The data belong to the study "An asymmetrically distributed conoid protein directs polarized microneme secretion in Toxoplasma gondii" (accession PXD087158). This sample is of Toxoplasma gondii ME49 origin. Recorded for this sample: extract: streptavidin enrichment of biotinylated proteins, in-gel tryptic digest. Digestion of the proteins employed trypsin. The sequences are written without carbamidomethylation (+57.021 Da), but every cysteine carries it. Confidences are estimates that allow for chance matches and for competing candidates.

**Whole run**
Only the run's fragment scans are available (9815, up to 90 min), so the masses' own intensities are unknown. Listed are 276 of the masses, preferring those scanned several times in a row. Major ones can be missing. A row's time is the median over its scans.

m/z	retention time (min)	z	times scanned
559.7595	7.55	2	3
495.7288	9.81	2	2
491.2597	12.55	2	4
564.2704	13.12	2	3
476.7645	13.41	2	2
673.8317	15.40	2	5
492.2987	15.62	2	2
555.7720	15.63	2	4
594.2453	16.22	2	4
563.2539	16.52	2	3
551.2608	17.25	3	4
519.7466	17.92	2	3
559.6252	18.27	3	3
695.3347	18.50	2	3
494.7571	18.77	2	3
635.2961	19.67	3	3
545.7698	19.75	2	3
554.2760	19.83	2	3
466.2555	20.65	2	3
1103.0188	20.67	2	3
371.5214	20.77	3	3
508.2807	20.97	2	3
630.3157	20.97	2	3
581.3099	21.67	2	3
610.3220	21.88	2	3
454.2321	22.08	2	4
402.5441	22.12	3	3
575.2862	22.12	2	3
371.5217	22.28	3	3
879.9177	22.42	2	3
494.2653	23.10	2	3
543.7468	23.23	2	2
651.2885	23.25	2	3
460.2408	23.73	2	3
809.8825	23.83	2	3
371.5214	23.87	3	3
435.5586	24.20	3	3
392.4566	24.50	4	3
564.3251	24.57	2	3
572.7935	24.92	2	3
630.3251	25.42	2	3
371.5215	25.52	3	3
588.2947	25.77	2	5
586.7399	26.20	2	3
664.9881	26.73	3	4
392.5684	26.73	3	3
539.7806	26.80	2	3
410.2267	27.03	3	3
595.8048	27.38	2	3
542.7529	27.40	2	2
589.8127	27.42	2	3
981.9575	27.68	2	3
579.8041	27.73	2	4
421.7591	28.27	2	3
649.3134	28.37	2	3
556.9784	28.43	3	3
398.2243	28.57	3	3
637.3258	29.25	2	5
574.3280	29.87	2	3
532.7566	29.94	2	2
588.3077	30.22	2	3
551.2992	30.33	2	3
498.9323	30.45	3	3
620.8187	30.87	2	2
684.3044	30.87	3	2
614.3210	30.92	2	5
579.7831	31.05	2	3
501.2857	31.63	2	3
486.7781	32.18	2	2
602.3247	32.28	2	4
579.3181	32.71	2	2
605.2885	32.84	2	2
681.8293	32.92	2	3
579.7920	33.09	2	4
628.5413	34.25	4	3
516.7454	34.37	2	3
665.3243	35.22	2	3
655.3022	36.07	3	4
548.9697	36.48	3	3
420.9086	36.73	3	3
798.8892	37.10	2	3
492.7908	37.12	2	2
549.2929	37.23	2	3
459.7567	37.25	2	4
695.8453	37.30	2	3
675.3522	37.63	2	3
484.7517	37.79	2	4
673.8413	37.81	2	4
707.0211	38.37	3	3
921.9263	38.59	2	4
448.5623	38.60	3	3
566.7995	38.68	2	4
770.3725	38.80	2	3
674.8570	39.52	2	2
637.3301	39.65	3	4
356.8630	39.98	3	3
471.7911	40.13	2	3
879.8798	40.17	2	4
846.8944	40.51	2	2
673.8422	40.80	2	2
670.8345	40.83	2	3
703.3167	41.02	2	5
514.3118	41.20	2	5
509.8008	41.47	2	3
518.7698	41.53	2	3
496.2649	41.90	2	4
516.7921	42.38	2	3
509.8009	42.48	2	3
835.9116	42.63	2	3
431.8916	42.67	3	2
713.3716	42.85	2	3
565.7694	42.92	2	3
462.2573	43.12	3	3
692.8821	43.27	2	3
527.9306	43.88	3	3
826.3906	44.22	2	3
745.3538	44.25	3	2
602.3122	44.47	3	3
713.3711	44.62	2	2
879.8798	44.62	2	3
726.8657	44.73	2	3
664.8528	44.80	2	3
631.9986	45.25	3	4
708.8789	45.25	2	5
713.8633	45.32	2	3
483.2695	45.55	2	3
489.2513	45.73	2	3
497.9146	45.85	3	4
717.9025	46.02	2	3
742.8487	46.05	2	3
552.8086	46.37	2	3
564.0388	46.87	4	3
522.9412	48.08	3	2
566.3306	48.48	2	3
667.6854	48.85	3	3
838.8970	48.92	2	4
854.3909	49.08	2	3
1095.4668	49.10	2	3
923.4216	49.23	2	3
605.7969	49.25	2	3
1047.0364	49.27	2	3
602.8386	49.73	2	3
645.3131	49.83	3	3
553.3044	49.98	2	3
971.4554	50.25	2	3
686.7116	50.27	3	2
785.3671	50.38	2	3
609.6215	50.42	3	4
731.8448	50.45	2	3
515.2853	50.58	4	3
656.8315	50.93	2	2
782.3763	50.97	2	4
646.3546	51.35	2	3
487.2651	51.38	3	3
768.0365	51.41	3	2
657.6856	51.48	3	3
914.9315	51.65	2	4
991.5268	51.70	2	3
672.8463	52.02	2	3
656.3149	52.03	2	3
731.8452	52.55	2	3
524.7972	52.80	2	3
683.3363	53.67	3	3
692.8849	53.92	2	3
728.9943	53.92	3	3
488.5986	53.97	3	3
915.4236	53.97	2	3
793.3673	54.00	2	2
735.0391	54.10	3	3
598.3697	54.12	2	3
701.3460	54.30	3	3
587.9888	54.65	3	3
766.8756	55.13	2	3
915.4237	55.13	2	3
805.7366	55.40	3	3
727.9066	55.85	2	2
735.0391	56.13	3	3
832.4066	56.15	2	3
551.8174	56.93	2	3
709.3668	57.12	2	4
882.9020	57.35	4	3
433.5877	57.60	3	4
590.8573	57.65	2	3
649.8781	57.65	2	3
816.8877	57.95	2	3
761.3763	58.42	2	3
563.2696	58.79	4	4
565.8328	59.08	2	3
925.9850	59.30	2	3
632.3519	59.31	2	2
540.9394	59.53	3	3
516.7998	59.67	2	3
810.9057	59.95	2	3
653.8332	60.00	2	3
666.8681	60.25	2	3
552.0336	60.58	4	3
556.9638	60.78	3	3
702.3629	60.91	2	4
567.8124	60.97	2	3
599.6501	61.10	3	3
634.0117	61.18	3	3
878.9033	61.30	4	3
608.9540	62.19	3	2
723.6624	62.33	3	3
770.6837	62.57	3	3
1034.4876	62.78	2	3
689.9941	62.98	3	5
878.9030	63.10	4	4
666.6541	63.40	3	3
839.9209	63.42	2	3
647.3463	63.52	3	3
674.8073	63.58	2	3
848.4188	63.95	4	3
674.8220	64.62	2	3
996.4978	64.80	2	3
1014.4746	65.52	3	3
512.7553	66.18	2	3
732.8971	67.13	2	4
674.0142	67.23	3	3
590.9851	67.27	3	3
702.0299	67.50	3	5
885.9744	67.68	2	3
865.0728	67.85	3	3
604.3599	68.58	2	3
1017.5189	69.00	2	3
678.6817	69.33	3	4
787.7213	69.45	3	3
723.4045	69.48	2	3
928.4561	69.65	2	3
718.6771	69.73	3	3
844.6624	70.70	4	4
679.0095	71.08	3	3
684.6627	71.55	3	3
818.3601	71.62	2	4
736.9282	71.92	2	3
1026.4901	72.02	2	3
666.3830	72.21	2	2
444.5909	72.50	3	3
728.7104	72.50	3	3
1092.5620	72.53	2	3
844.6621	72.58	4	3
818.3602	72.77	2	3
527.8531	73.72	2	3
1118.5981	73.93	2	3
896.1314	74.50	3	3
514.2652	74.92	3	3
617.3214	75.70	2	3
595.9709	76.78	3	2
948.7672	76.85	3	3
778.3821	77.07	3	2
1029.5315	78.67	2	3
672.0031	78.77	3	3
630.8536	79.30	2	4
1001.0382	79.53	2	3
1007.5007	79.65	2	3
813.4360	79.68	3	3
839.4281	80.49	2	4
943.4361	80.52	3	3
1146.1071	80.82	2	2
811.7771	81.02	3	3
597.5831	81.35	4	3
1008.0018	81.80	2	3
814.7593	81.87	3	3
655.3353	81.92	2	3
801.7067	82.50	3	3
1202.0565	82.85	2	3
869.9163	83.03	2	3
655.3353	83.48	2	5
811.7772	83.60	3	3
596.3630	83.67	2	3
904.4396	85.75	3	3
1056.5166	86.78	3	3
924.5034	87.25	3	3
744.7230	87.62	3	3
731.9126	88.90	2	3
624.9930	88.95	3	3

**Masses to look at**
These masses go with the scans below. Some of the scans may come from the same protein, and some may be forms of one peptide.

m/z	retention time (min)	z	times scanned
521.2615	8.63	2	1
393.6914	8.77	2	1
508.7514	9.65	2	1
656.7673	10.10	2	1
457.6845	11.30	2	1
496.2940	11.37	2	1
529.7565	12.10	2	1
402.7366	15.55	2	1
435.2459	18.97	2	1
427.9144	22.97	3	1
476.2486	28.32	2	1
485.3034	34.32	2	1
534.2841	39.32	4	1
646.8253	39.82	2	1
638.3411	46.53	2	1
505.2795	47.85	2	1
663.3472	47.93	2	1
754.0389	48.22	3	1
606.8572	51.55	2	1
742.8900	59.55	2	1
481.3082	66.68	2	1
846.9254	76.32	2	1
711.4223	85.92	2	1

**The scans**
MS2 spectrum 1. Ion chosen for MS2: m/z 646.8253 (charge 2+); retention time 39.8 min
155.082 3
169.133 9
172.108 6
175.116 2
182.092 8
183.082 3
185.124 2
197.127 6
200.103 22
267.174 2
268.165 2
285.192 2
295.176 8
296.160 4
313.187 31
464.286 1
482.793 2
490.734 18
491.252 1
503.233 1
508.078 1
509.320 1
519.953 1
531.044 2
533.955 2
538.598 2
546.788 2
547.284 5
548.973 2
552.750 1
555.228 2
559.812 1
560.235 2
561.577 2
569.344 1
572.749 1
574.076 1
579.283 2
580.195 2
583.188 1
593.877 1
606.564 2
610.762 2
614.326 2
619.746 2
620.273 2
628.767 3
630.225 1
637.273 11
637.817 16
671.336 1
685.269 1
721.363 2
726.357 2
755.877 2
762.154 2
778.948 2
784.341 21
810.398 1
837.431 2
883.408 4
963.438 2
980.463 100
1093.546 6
Shortlist:
- QAIPVFGCGSTR	confident
Source protein: asparagine--tRNA ligase (TGME49_270510, S8EYC0)
Matched peaks: internal PV-CO at 169.133, a2 at 172.108, y1 at 175.116, b2-H2O at 182.092, internal PV at 197.127, b2 at 200.103, a3 at 285.192, b3-H2O at 295.176, b3-NH3 at 296.160, b3 at 313.187, y9++ at 490.734, y6 at 637.273, precursor-H2O++ at 637.817, y7 at 784.341, y8 at 883.408, y9-NH3 at 963.438, y9 at 980.463, y10 at 1093.546

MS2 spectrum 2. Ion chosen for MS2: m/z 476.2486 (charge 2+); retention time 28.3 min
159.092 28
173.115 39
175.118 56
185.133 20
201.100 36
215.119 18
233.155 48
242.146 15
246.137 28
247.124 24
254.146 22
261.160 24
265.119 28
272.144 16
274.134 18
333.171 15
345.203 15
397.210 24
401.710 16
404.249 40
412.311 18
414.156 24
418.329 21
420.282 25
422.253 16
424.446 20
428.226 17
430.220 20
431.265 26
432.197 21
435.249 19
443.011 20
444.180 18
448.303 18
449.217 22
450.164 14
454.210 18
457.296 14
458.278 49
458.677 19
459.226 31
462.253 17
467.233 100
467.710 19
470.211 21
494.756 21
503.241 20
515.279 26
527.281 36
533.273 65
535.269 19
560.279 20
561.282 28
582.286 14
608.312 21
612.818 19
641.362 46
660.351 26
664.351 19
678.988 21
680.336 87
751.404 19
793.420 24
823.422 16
Shortlist:
- ASLFESAAR	doubtful
- QPPDELPR	doubtful
Matched peaks for the first candidate: y1 at 175.118, b3-H2O at 254.146, y7++ at 397.210, y5 at 533.273, y6 at 680.336, y7 at 793.420

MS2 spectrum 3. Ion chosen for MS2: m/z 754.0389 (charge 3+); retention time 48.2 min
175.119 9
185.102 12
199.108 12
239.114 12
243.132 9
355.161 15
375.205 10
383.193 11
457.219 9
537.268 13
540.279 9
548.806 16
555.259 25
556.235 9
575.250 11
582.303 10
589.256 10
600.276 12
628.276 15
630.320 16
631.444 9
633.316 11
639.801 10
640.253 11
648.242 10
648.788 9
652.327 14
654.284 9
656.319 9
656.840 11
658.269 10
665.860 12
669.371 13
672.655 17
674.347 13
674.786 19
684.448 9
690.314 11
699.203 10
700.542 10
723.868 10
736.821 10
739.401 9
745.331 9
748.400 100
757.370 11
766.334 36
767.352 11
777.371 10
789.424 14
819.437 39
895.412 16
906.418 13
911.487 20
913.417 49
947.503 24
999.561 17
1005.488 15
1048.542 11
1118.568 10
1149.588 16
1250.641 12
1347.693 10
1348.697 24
Shortlist:
- HTTQSPNFPTTTQAPDTFLR	confident
Source protein: Uncharacterized protein (TGME49_214800, S8EZE3)
Matched peaks: y1 at 175.119, internal PT at 199.108, b2 at 239.114, b5 at 555.259, y12++ at 674.347, y6 at 748.400, y7 at 819.437, b8-H2O at 895.412, b8 at 913.417, y8 at 947.503, y9 at 1048.542, y10 at 1149.588, y11 at 1250.641, y12 at 1347.693

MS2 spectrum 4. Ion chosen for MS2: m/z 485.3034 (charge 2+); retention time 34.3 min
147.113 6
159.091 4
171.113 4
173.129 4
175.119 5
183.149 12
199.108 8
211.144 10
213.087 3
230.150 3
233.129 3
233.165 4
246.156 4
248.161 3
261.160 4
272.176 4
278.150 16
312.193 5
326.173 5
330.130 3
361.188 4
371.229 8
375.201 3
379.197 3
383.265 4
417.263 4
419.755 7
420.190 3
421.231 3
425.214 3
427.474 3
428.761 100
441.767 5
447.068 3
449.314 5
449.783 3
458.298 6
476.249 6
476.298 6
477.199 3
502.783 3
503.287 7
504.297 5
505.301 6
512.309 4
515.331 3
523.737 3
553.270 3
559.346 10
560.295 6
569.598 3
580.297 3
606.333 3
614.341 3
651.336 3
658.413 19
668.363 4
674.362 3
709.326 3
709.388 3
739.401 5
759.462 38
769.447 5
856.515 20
Shortlist:
- LPTVTPITK	confident
Source protein: 26S proteasome regulatory subunit 4 homolog (TGME49_267080, S8G794)
Matched peaks: y1 at 147.113, internal PT-CO at 171.113, a2 at 183.149, internal PT at 199.108, b2 at 211.144, y2-H2O at 230.150, y2 at 248.161, b3 at 312.193, y7-H2O++ at 371.229, y8-H2O++ at 419.755, y8++ at 428.761, y4 at 458.298, precursor-H2O++ at 476.298, b5 at 512.309, y5 at 559.346, y6 at 658.413, y7 at 759.462, y8 at 856.515

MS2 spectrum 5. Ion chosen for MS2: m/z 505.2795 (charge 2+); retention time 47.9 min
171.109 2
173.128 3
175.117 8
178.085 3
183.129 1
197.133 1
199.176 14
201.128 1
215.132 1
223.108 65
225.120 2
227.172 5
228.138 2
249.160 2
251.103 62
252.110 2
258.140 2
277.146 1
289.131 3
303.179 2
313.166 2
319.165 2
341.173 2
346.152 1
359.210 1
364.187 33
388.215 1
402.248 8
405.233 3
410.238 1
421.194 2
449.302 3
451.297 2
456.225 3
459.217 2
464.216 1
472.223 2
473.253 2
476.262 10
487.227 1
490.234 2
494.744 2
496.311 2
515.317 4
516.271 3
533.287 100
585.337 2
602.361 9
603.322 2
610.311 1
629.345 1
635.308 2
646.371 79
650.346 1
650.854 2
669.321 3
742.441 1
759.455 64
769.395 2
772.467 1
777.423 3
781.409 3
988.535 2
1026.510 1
Shortlist:
- SYLIGAVMR	confident
Source protein: asparagine--tRNA ligase (TGME49_270510, S8EYC0)
Matched peaks: y1 at 175.117, a2 at 223.108, b2 at 251.103, y2-NH3 at 289.131, b3 at 364.187, y4 at 476.262, y5 at 533.287, y6-NH3 at 629.345, y6 at 646.371, y7 at 759.455

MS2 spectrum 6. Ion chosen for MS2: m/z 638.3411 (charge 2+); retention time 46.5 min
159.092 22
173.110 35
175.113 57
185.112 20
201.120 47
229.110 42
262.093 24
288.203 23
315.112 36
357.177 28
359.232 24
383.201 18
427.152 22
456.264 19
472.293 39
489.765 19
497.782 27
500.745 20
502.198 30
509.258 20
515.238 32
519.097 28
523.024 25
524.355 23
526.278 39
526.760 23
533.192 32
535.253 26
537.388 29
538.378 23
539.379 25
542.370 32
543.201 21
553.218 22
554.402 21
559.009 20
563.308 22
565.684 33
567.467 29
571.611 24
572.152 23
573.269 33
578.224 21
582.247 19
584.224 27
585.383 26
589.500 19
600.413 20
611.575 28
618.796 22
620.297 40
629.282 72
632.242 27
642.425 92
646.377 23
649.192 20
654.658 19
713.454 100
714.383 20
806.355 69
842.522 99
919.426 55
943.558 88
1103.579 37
Shortlist:
- ATCTEAGLLALR	confident
Source protein: 26S proteasome regulatory subunit 4 homolog (TGME49_267080, S8G794)
Matched peaks: y2 at 288.203, b3-H2O at 315.112, y6 at 642.425, y7 at 713.454, y8 at 842.522, y9 at 943.558, y10 at 1103.579

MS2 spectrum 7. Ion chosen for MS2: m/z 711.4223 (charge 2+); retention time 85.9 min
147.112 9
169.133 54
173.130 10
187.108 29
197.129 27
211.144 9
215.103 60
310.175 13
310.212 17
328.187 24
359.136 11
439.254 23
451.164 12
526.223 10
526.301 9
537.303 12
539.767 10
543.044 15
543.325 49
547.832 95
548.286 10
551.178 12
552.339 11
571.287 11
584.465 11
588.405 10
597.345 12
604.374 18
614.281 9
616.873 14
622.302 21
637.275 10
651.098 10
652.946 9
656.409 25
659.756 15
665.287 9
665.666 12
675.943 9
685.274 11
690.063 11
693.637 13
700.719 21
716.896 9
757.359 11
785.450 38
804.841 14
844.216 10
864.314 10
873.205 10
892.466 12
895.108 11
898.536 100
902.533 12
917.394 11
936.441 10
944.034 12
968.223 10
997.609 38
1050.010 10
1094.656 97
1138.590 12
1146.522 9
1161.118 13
Shortlist:
- DVLPVLELPALSR	confident
Source protein: MutS domain protein (MSH1, S8FZK4)
Matched peaks: internal PV-CO at 169.133, a2 at 187.108, internal PV at 197.129, internal LP at 211.144, b2 at 215.103, b3-H2O at 310.175, internal VLP at 310.212, b3 at 328.187, internal PVLE at 439.254, y5-NH3 at 526.301, y5 at 543.325, y10++ at 547.832, internal PVLEL at 552.339, y11++ at 604.374, y6 at 656.409, y7 at 785.450, y8 at 898.536, y9 at 997.609, y10 at 1094.656

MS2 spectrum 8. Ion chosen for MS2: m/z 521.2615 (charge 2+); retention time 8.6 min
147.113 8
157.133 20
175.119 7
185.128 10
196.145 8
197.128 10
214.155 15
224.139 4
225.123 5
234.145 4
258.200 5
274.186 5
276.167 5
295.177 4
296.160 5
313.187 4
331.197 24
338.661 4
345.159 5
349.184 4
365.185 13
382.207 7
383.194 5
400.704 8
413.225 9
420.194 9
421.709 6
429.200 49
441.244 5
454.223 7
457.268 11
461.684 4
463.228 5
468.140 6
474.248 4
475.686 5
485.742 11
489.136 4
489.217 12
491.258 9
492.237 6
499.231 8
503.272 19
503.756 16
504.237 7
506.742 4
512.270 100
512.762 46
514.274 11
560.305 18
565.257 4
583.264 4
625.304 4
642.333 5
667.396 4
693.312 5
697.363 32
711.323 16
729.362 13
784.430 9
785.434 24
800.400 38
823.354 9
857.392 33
Shortlist:
- AICHTQPSK	confident
Source protein: Ribosomal protein RPL3 (RPL3, A0A125YQV2)
Matched peaks: y1 at 147.113, a2 at 157.133, b2 at 185.128, y2 at 234.145, y3-H2O at 313.187, y3 at 331.197, b3 at 345.159, y6++ at 349.184, y7-H2O++ at 420.194, y7++ at 429.200, y4-H2O at 441.244, y8++ at 485.742, y5 at 560.305, b5-H2O at 565.257, b5 at 583.264, b6-H2O at 693.312, y6 at 697.363, b6 at 711.323, y7 at 857.392

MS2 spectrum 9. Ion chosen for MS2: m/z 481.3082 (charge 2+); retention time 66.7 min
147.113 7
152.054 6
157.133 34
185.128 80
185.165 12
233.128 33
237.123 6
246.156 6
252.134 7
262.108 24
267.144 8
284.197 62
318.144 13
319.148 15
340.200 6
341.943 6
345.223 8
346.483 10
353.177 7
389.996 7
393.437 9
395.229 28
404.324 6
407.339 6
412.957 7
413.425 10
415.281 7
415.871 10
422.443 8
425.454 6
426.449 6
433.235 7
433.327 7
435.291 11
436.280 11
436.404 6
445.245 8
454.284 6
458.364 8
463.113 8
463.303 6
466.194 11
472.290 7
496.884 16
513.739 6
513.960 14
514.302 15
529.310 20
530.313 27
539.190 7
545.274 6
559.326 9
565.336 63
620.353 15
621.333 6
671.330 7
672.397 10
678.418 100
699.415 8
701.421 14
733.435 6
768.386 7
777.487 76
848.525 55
Shortlist:
- LAVLGLFTK	confident
Source protein: Armadillo/beta-catenin family repeat-containing protein (TGME49_294770, A0A125YN22)
Matched peaks: y1 at 147.113, a2 at 157.133, b2 at 185.128, b3 at 284.197, y3 at 395.229, y5 at 565.336, y6 at 678.418, y7 at 777.487, y8 at 848.525

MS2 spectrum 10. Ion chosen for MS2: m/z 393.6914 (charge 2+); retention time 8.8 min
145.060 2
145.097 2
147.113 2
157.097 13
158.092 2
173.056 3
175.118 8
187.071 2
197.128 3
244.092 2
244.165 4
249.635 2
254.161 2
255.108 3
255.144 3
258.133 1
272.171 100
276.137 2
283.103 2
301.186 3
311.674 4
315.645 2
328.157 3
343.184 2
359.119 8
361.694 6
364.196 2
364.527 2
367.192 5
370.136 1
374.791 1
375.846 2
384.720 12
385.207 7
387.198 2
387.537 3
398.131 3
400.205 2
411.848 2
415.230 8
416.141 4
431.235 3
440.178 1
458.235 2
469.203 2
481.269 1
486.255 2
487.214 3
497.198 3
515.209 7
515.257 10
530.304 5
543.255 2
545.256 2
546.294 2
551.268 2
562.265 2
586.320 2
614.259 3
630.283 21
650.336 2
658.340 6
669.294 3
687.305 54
Shortlist:
- VGN[+0.9840]GADPR	confident
Source protein: Ribosomal protein RPL3 (RPL3, A0A125YQV2)
Matched peaks: internal GN[+0.9840]-CO at 145.060, b2 at 157.097, y1-NH3 at 158.092, internal GN[+0.9840] at 173.056, y1 at 175.118, internal AD at 187.071, internal N[+0.9840]GA at 244.092, y2-H2O at 254.161, y2-NH3 at 255.144, y5++ at 258.133, y2 at 272.171, y6++ at 315.645, internal N[+0.9840]GAD at 359.119, y3 at 387.198, y4 at 458.235, a6 at 487.214, b6-H2O at 497.198, b6 at 515.209, y5 at 515.257, y6 at 630.283, y7-H2O at 669.294, y7 at 687.305

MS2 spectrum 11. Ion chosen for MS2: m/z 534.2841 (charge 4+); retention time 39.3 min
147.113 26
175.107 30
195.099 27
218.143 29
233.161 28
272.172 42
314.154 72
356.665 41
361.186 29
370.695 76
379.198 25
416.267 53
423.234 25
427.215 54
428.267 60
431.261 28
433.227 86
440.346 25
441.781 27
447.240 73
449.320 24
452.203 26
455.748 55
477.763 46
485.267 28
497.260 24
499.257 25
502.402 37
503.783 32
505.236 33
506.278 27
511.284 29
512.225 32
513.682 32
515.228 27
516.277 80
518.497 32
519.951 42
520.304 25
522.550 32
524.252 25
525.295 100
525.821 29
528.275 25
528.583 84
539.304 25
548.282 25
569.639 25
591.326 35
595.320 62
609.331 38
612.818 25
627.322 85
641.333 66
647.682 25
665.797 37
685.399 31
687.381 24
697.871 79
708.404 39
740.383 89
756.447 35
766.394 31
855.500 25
Shortlist:
- GHRFEILGM[+15.9949]TDAAKYPLAK	fairly confident
Source protein: asparagine--tRNA ligase (TGME49_270510, S8EYC0)
Matched peaks: y1 at 147.113, b5++ at 314.154, b6++ at 370.695, y8++ at 431.261, b8-NH3++ at 447.240, b8++ at 455.748, y10++ at 539.304, y16+++ at 595.320, y12-CH4SO++ at 609.331, y11++ at 612.818, y12++ at 641.333, y13++ at 697.871, b6 at 740.383

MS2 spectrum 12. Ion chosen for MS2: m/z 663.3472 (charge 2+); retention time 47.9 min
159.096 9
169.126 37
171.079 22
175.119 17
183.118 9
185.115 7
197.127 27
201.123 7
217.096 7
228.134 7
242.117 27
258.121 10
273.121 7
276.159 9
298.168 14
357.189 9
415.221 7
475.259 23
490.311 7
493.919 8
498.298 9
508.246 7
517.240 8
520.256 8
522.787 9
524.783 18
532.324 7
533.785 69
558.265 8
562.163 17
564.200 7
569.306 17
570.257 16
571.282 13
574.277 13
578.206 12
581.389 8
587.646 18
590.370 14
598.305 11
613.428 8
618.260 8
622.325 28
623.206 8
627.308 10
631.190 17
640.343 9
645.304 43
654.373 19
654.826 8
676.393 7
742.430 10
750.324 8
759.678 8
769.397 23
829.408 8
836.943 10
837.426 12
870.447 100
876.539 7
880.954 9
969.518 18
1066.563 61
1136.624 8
Shortlist:
- TSAPVTFFQATR	confident
Source protein: Zinc finger (CCCH type) motif-containing protein (TGME49_219120, S8EN13)
Matched peaks: b2-H2O at 171.079, y1 at 175.119, internal PV at 197.127, internal VT at 201.123, b3-H2O at 242.117, y4 at 475.259, y9-H2O++ at 524.783, y9++ at 533.785, y10++ at 569.306, y5 at 622.325, precursor-NH3++ at 654.826, y6 at 769.397, y7 at 870.447, y8 at 969.518, y9 at 1066.563

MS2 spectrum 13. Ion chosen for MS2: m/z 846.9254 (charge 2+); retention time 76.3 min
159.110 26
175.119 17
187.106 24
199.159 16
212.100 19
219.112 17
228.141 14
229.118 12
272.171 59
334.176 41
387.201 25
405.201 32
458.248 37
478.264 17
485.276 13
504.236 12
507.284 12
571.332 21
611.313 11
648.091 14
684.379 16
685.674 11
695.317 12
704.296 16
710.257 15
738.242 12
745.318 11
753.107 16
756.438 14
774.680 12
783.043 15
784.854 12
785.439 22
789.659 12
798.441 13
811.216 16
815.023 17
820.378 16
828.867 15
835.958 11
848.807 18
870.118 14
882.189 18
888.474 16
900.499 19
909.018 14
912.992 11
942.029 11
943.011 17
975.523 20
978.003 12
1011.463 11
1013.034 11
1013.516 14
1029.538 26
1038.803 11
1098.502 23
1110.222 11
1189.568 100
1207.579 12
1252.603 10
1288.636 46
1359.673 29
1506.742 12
Shortlist:
- SVFAVCEDTLLWPR	confident
Source protein: Uncharacterized protein (TGME49_214800, S8EZE3)
Matched peaks: y1 at 175.119, b2 at 187.106, y2 at 272.171, b3 at 334.176, b4-H2O at 387.201, y3 at 458.248, y4 at 571.332, y7 at 900.499, y8 at 1029.538, y9 at 1189.568, y10 at 1288.636, y11 at 1359.673, y12 at 1506.742

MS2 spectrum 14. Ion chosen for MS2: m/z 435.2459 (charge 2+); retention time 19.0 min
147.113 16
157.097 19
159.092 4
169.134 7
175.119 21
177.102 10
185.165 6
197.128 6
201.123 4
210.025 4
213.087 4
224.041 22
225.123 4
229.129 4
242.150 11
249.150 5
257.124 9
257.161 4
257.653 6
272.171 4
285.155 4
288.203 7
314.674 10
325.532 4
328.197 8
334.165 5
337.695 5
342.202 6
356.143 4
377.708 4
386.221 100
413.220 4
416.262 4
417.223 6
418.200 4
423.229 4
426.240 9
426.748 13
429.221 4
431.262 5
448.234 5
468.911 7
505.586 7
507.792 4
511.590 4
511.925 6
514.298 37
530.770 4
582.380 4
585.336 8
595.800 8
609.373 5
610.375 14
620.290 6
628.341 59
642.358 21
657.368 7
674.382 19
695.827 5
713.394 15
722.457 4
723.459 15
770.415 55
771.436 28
Shortlist:
- VGAGAPELR	confident
Source protein: Armadillo/beta-catenin family repeat-containing protein (TGME49_294770, A0A125YN22)
Matched peaks: b2 at 157.097, y1 at 175.119, internal GAGA at 257.124, a4 at 257.161, y4++ at 257.653, b4 at 285.155, y2 at 288.203, precursor-H2O++ at 426.240, y4 at 514.298, y5 at 585.336, y6 at 642.358, y7 at 713.394, y8 at 770.415

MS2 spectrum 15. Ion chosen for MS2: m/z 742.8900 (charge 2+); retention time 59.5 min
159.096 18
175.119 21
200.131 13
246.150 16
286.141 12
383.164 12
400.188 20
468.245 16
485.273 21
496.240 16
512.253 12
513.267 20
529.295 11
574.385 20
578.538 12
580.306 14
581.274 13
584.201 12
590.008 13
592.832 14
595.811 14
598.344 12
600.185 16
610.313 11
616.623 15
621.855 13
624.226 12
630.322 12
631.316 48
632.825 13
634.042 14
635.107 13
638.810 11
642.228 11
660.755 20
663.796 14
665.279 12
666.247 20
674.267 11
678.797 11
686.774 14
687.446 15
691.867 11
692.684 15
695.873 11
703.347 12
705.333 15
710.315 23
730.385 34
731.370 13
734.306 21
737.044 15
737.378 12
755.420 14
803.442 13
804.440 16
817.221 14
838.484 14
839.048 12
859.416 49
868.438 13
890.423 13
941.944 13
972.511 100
Shortlist:
- GLDNILEVGAQEAR	confident
Source protein: Armadillo/beta-catenin family repeat-containing protein (TGME49_294770, A0A125YN22)
Matched peaks: y1 at 175.119, b3 at 286.141, a5 at 485.273, b5-NH3 at 496.240, b5 at 513.267, y6 at 631.316, y7 at 730.385, b7-H2O at 737.378, y9 at 972.511

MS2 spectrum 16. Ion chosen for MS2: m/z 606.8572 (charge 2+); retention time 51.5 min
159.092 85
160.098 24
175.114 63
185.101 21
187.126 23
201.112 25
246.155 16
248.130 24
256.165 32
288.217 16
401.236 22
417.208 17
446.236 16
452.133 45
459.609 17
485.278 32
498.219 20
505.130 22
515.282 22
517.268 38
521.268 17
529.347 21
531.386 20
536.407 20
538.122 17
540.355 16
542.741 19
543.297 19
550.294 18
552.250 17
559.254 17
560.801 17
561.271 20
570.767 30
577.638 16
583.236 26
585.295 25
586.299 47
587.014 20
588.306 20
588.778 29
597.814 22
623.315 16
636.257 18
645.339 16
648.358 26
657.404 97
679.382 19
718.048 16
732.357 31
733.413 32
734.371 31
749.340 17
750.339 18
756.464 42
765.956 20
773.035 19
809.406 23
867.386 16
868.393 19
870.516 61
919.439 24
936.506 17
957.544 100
Shortlist:
- AALSNVQQLLR	confident
Source protein: RNase P subunit p30 (TGME49_263800, S8GMM7)
Matched peaks: b3 at 256.165, y4 at 529.347, y5 at 657.404, y6 at 756.464, y7 at 870.516, y8 at 957.544

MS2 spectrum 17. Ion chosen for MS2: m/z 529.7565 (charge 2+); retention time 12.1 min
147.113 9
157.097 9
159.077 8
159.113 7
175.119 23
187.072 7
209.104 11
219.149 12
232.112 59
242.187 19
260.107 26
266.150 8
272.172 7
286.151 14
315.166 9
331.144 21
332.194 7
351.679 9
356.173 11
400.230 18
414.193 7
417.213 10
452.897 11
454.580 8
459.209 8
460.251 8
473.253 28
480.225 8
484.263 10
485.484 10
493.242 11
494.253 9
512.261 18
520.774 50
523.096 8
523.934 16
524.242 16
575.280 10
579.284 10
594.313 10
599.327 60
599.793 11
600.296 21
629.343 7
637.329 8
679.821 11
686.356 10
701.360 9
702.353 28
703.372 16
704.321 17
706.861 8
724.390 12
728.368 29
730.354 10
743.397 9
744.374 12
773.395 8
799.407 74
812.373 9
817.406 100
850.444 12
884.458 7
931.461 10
Shortlist:
- CVAEAGAPAGR	confident
Source protein: SAG-related sequence SRS34A (SRS34A, A0A125YIJ3)
Matched peaks: y1 at 175.119, a2 at 232.112, b2 at 260.107, y3-NH3 at 286.151, b3 at 331.144, y8-NH3++ at 356.173, y4 at 400.230, y7 at 599.327, y8 at 728.368, y9 at 799.407

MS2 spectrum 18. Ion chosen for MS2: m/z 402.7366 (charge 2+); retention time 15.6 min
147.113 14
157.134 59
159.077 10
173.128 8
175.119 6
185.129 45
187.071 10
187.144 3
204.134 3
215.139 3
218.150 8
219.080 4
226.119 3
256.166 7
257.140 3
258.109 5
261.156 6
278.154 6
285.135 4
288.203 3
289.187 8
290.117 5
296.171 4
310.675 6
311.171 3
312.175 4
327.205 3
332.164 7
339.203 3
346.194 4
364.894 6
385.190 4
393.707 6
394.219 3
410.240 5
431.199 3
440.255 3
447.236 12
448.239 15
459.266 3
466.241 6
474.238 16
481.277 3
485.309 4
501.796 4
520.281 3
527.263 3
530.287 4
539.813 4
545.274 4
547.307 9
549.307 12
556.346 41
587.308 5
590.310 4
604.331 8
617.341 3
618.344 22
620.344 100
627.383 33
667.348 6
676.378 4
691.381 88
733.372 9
Shortlist:
- LAAM[+15.9949]IAAK	confident
Source protein: asparagine--tRNA ligase (TGME49_270510, S8EYC0)
Matched peaks: y1 at 147.113, a2 at 157.134, b2 at 185.129, y2 at 218.150, internal AM[+15.9949] at 219.080, b3 at 256.166, y3 at 289.187, internal AAM[+15.9949] at 290.117, y6++ at 310.675, internal AM[+15.9949]I at 332.164, b4-CH4SO at 339.203, y7++ at 346.194, b4-H2O at 385.190, precursor-NH3++ at 394.219, y5-CH4SO at 485.309, y5 at 549.307, y6-CH4SO at 556.346, y6 at 620.344, y7-CH4SO at 627.383, y7 at 691.381

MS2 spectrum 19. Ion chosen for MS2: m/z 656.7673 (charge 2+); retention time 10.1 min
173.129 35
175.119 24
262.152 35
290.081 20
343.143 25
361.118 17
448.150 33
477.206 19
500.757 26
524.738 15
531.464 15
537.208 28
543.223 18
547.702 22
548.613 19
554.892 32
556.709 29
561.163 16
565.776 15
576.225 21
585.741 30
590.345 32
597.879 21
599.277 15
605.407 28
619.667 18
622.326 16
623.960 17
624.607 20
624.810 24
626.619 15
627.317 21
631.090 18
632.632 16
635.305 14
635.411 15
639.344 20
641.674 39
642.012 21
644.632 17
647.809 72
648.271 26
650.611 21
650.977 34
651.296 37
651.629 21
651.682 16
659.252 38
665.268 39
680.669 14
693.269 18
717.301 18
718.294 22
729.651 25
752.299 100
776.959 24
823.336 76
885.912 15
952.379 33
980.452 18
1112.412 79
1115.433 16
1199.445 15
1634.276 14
Shortlist:
- LSCEASQCDSR	confident
Source protein: Uncharacterized protein (TGME49_214800, S8EZE3)
Matched peaks: a2 at 173.129, y1 at 175.119, y2 at 262.152, b3-H2O at 343.143, internal CEA at 361.118, internal SCEA at 448.150, y4 at 537.208, b5-H2O at 543.223, y9-H2O++ at 547.702, y9++ at 556.709, b6 at 648.271, y5 at 665.268, y6 at 752.299, y7 at 823.336, y8 at 952.379, y9 at 1112.412, y10 at 1199.445

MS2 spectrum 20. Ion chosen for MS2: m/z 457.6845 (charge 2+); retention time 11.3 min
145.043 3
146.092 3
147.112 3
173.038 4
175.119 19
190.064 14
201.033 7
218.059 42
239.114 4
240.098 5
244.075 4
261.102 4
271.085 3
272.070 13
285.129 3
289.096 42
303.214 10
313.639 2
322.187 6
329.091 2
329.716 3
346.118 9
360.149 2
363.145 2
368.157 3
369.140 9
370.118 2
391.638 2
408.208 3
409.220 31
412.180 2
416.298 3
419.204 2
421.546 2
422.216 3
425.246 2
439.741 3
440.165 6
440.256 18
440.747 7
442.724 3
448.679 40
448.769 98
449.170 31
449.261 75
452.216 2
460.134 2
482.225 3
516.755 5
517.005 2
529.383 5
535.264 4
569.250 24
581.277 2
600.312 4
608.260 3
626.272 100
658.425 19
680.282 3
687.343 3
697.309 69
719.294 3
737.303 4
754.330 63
Shortlist:
- CGAGCSFR	confident
Source protein: asparagine--tRNA ligase (TGME49_270510, S8EYC0)
Matched peaks: y1 at 175.119, a2 at 190.064, b2 at 218.059, a3 at 261.102, b3-H2O at 271.085, y4++ at 285.129, b3 at 289.096, y5++ at 313.639, y2 at 322.187, b4 at 346.118, y3 at 409.220, precursor-H2O++ at 448.679, precursor-NH3++ at 449.170, y4 at 569.250, y5-H2O at 608.260, y5 at 626.272, y6-NH3 at 680.282, y6 at 697.309, y7-NH3 at 737.303, y7 at 754.330

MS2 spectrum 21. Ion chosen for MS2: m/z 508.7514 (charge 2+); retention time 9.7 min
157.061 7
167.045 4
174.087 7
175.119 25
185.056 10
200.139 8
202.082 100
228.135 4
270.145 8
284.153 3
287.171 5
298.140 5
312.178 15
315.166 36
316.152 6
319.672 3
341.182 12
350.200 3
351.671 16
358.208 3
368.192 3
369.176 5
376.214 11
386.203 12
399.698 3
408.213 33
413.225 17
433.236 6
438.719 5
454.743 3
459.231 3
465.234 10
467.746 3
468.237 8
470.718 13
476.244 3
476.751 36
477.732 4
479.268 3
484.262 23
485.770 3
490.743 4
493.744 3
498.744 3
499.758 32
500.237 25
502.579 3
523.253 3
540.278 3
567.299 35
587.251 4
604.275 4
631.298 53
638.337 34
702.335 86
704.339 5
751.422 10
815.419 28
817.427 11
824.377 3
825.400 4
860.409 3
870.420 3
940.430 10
Shortlist:
- SNLAM[+15.9949]ATHR	confident
Source protein: asparagine--tRNA ligase (TGME49_270510, S8EYC0)
Matched peaks: a2 at 174.087, y1 at 175.119, b2-NH3 at 185.056, internal NL-CO at 200.139, b2 at 202.082, internal NL at 228.135, y5-CH4SO++ at 284.153, a3 at 287.171, b3-NH3 at 298.140, y2 at 312.178, b3 at 315.166, y5++ at 316.152, y6-CH4SO++ at 319.672, y6++ at 351.671, a4 at 358.208, b4-H2O at 368.192, b4-NH3 at 369.176, y7-CH4SO++ at 376.214, b4 at 386.203, y7-NH3++ at 399.698, y7++ at 408.213, y3 at 413.225, y8-CH4SO++ at 433.236, y8++ at 465.234, precursor-CH4SO++ at 476.751, y4 at 484.262, precursor-NH3++ at 500.237, b6-CH4SO at 540.278, y5-CH4SO at 567.299, b6-NH3 at 587.251, b6 at 604.275, y5 at 631.298, y6-CH4SO at 638.337, y6 at 702.335, y7-CH4SO at 751.422, y7 at 815.419, b8-H2O at 824.377

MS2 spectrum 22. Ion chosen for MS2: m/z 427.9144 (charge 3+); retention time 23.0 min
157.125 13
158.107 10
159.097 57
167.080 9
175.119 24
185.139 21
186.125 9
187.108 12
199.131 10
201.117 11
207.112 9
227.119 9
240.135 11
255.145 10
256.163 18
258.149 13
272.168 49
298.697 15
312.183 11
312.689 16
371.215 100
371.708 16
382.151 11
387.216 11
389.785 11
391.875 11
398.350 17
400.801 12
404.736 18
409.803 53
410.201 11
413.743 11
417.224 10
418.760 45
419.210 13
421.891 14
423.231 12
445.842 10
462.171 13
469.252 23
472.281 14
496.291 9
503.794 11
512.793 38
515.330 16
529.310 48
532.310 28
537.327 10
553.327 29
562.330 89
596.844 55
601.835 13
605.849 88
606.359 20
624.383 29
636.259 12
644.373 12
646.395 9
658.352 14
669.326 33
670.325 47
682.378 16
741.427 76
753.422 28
Shortlist:
- ASVRPLEGTVPR	confident
Source protein: Zinc finger (CCCH type) motif-containing protein (TGME49_219120, S8EN13)
Matched peaks: y1 at 175.119, y3++ at 186.125, b3-H2O at 240.135, y2-NH3 at 255.145, b3 at 258.149, y2 at 272.168, b6++ at 312.689, y4 at 472.281, internal RPLE at 496.291, y9-H2O++ at 503.794, y9++ at 512.793, y5 at 529.310, y10-H2O++ at 553.327, y10++ at 562.330, y11-H2O++ at 596.844, y11++ at 605.849, b6 at 624.383, y6 at 658.352, b7 at 753.422

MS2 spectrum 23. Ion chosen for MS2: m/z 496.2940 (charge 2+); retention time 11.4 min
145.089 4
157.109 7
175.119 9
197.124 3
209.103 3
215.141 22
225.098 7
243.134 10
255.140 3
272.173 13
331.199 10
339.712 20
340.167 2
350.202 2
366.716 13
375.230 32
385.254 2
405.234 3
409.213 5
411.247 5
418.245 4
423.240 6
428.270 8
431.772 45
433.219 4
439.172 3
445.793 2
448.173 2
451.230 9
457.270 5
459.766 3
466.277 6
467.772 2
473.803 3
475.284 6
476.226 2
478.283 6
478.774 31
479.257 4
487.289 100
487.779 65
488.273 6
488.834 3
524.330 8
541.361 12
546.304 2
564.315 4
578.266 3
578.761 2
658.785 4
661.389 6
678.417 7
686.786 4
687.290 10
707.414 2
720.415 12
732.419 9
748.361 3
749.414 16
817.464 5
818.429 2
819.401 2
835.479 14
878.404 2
Shortlist:
- EIAHLRPR	confident
Source protein: asparagine--tRNA ligase (TGME49_270510, S8EYC0)
Matched peaks: y1-H2O at 157.109, y1 at 175.119, internal AH at 209.103, a2 at 215.141, b2 at 243.134, y2 at 272.173, y5-NH3++ at 331.199, y5++ at 339.712, y6-NH3++ at 366.716, y6++ at 375.230, y3-NH3 at 411.247, y3 at 428.270, y7++ at 431.772, b4-H2O at 433.219, b4 at 451.230, precursor-H2O++ at 487.289, precursor-NH3++ at 487.779, y4-NH3 at 524.330, y4 at 541.361, b5-H2O at 546.304, b5 at 564.315, y5-NH3 at 661.389, y5 at 678.417, b6 at 720.415, b7 at 817.464

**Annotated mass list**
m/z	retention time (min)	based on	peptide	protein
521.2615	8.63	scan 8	AICHTQPSK	RPL3
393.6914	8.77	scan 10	VGN[+0.9840]GADPR	RPL3
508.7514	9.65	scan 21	SNLAM[+15.9949]ATHR	asparagine--tRNA ligase (S8EYC0)
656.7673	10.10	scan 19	LSCEASQCDSR	Uncharacterized protein (S8EZE3)
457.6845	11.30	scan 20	CGAGCSFR	asparagine--tRNA ligase (S8EYC0)
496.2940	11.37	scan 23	EIAHLRPR	asparagine--tRNA ligase (S8EYC0)
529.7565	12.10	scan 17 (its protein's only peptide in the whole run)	CVAEAGAPAGR	SRS34A (rests on one peptide)
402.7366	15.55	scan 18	LAAM[+15.9949]IAAK	asparagine--tRNA ligase (S8EYC0)
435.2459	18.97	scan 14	VGAGAPELR	Armadillo/beta-catenin family repeat-containing protein (A0A125YN22)
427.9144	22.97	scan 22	ASVRPLEGTVPR	Zinc finger (CCCH type) motif-containing protein (S8EN13)
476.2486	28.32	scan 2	ASLFESAAR (only a guess)	-
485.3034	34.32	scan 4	LPTVTPITK	26S proteasome regulatory subunit 4 homolog (S8G794)
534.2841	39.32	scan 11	GHRFEILGM[+15.9949]TDAAKYPLAK	asparagine--tRNA ligase (S8EYC0)
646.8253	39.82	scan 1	QAIPVFGCGSTR	asparagine--tRNA ligase (S8EYC0)
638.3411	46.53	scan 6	ATCTEAGLLALR	26S proteasome regulatory subunit 4 homolog (S8G794)
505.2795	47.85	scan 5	SYLIGAVMR	asparagine--tRNA ligase (S8EYC0)
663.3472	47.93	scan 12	TSAPVTFFQATR	Zinc finger (CCCH type) motif-containing protein (S8EN13)
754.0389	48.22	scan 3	HTTQSPNFPTTTQAPDTFLR	Uncharacterized protein (S8EZE3)
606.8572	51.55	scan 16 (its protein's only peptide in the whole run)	AALSNVQQLLR	RNase P subunit p30 (S8GMM7) (rests on one peptide)
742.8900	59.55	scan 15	GLDNILEVGAQEAR	Armadillo/beta-catenin family repeat-containing protein (A0A125YN22)
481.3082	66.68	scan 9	LAVLGLFTK	Armadillo/beta-catenin family repeat-containing protein (A0A125YN22)
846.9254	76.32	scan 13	SVFAVCEDTLLWPR	Uncharacterized protein (S8EZE3)
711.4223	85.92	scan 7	DVLPVLELPALSR	MSH1

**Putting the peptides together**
- Scans 1, 5, 11, 18, 20, 21 and 23: 7 peptides of asparagine--tRNA ligase (TGME49_270510, S8EYC0). These scans cover residues 159-170, 243-250, 275-293, 303-319, 322-330 and 613-620 of its 676 residues.
- Scans 3, 13 and 19: 3 peptides of Uncharacterized protein (TGME49_214800, S8EZE3). These scans cover residues 54-64, 513-526 and 609-628 of its 759 residues.
- Scans 4 and 6: 2 peptides of 26S proteasome regulatory subunit 4 homolog (TGME49_267080, S8G794). These scans cover residues 50-58 and 398-409 of its 441 residues.
- Scans 8 and 10: 2 peptides of Ribosomal protein RPL3 (RPL3, A0A125YQV2). These scans cover residues 159-167 and 284-291 of its 389 residues.
- Scans 9, 14 and 15: 3 peptides of Armadillo/beta-catenin family repeat-containing protein (TGME49_294770, A0A125YN22). These scans cover residues 287-304 and 642-655 of its 710 residues.
- Scans 12 and 22: 2 peptides of Zinc finger (CCCH type) motif-containing protein (TGME49_219120, S8EN13). These scans cover residues 224-235 and 527-538 of its 1086 residues.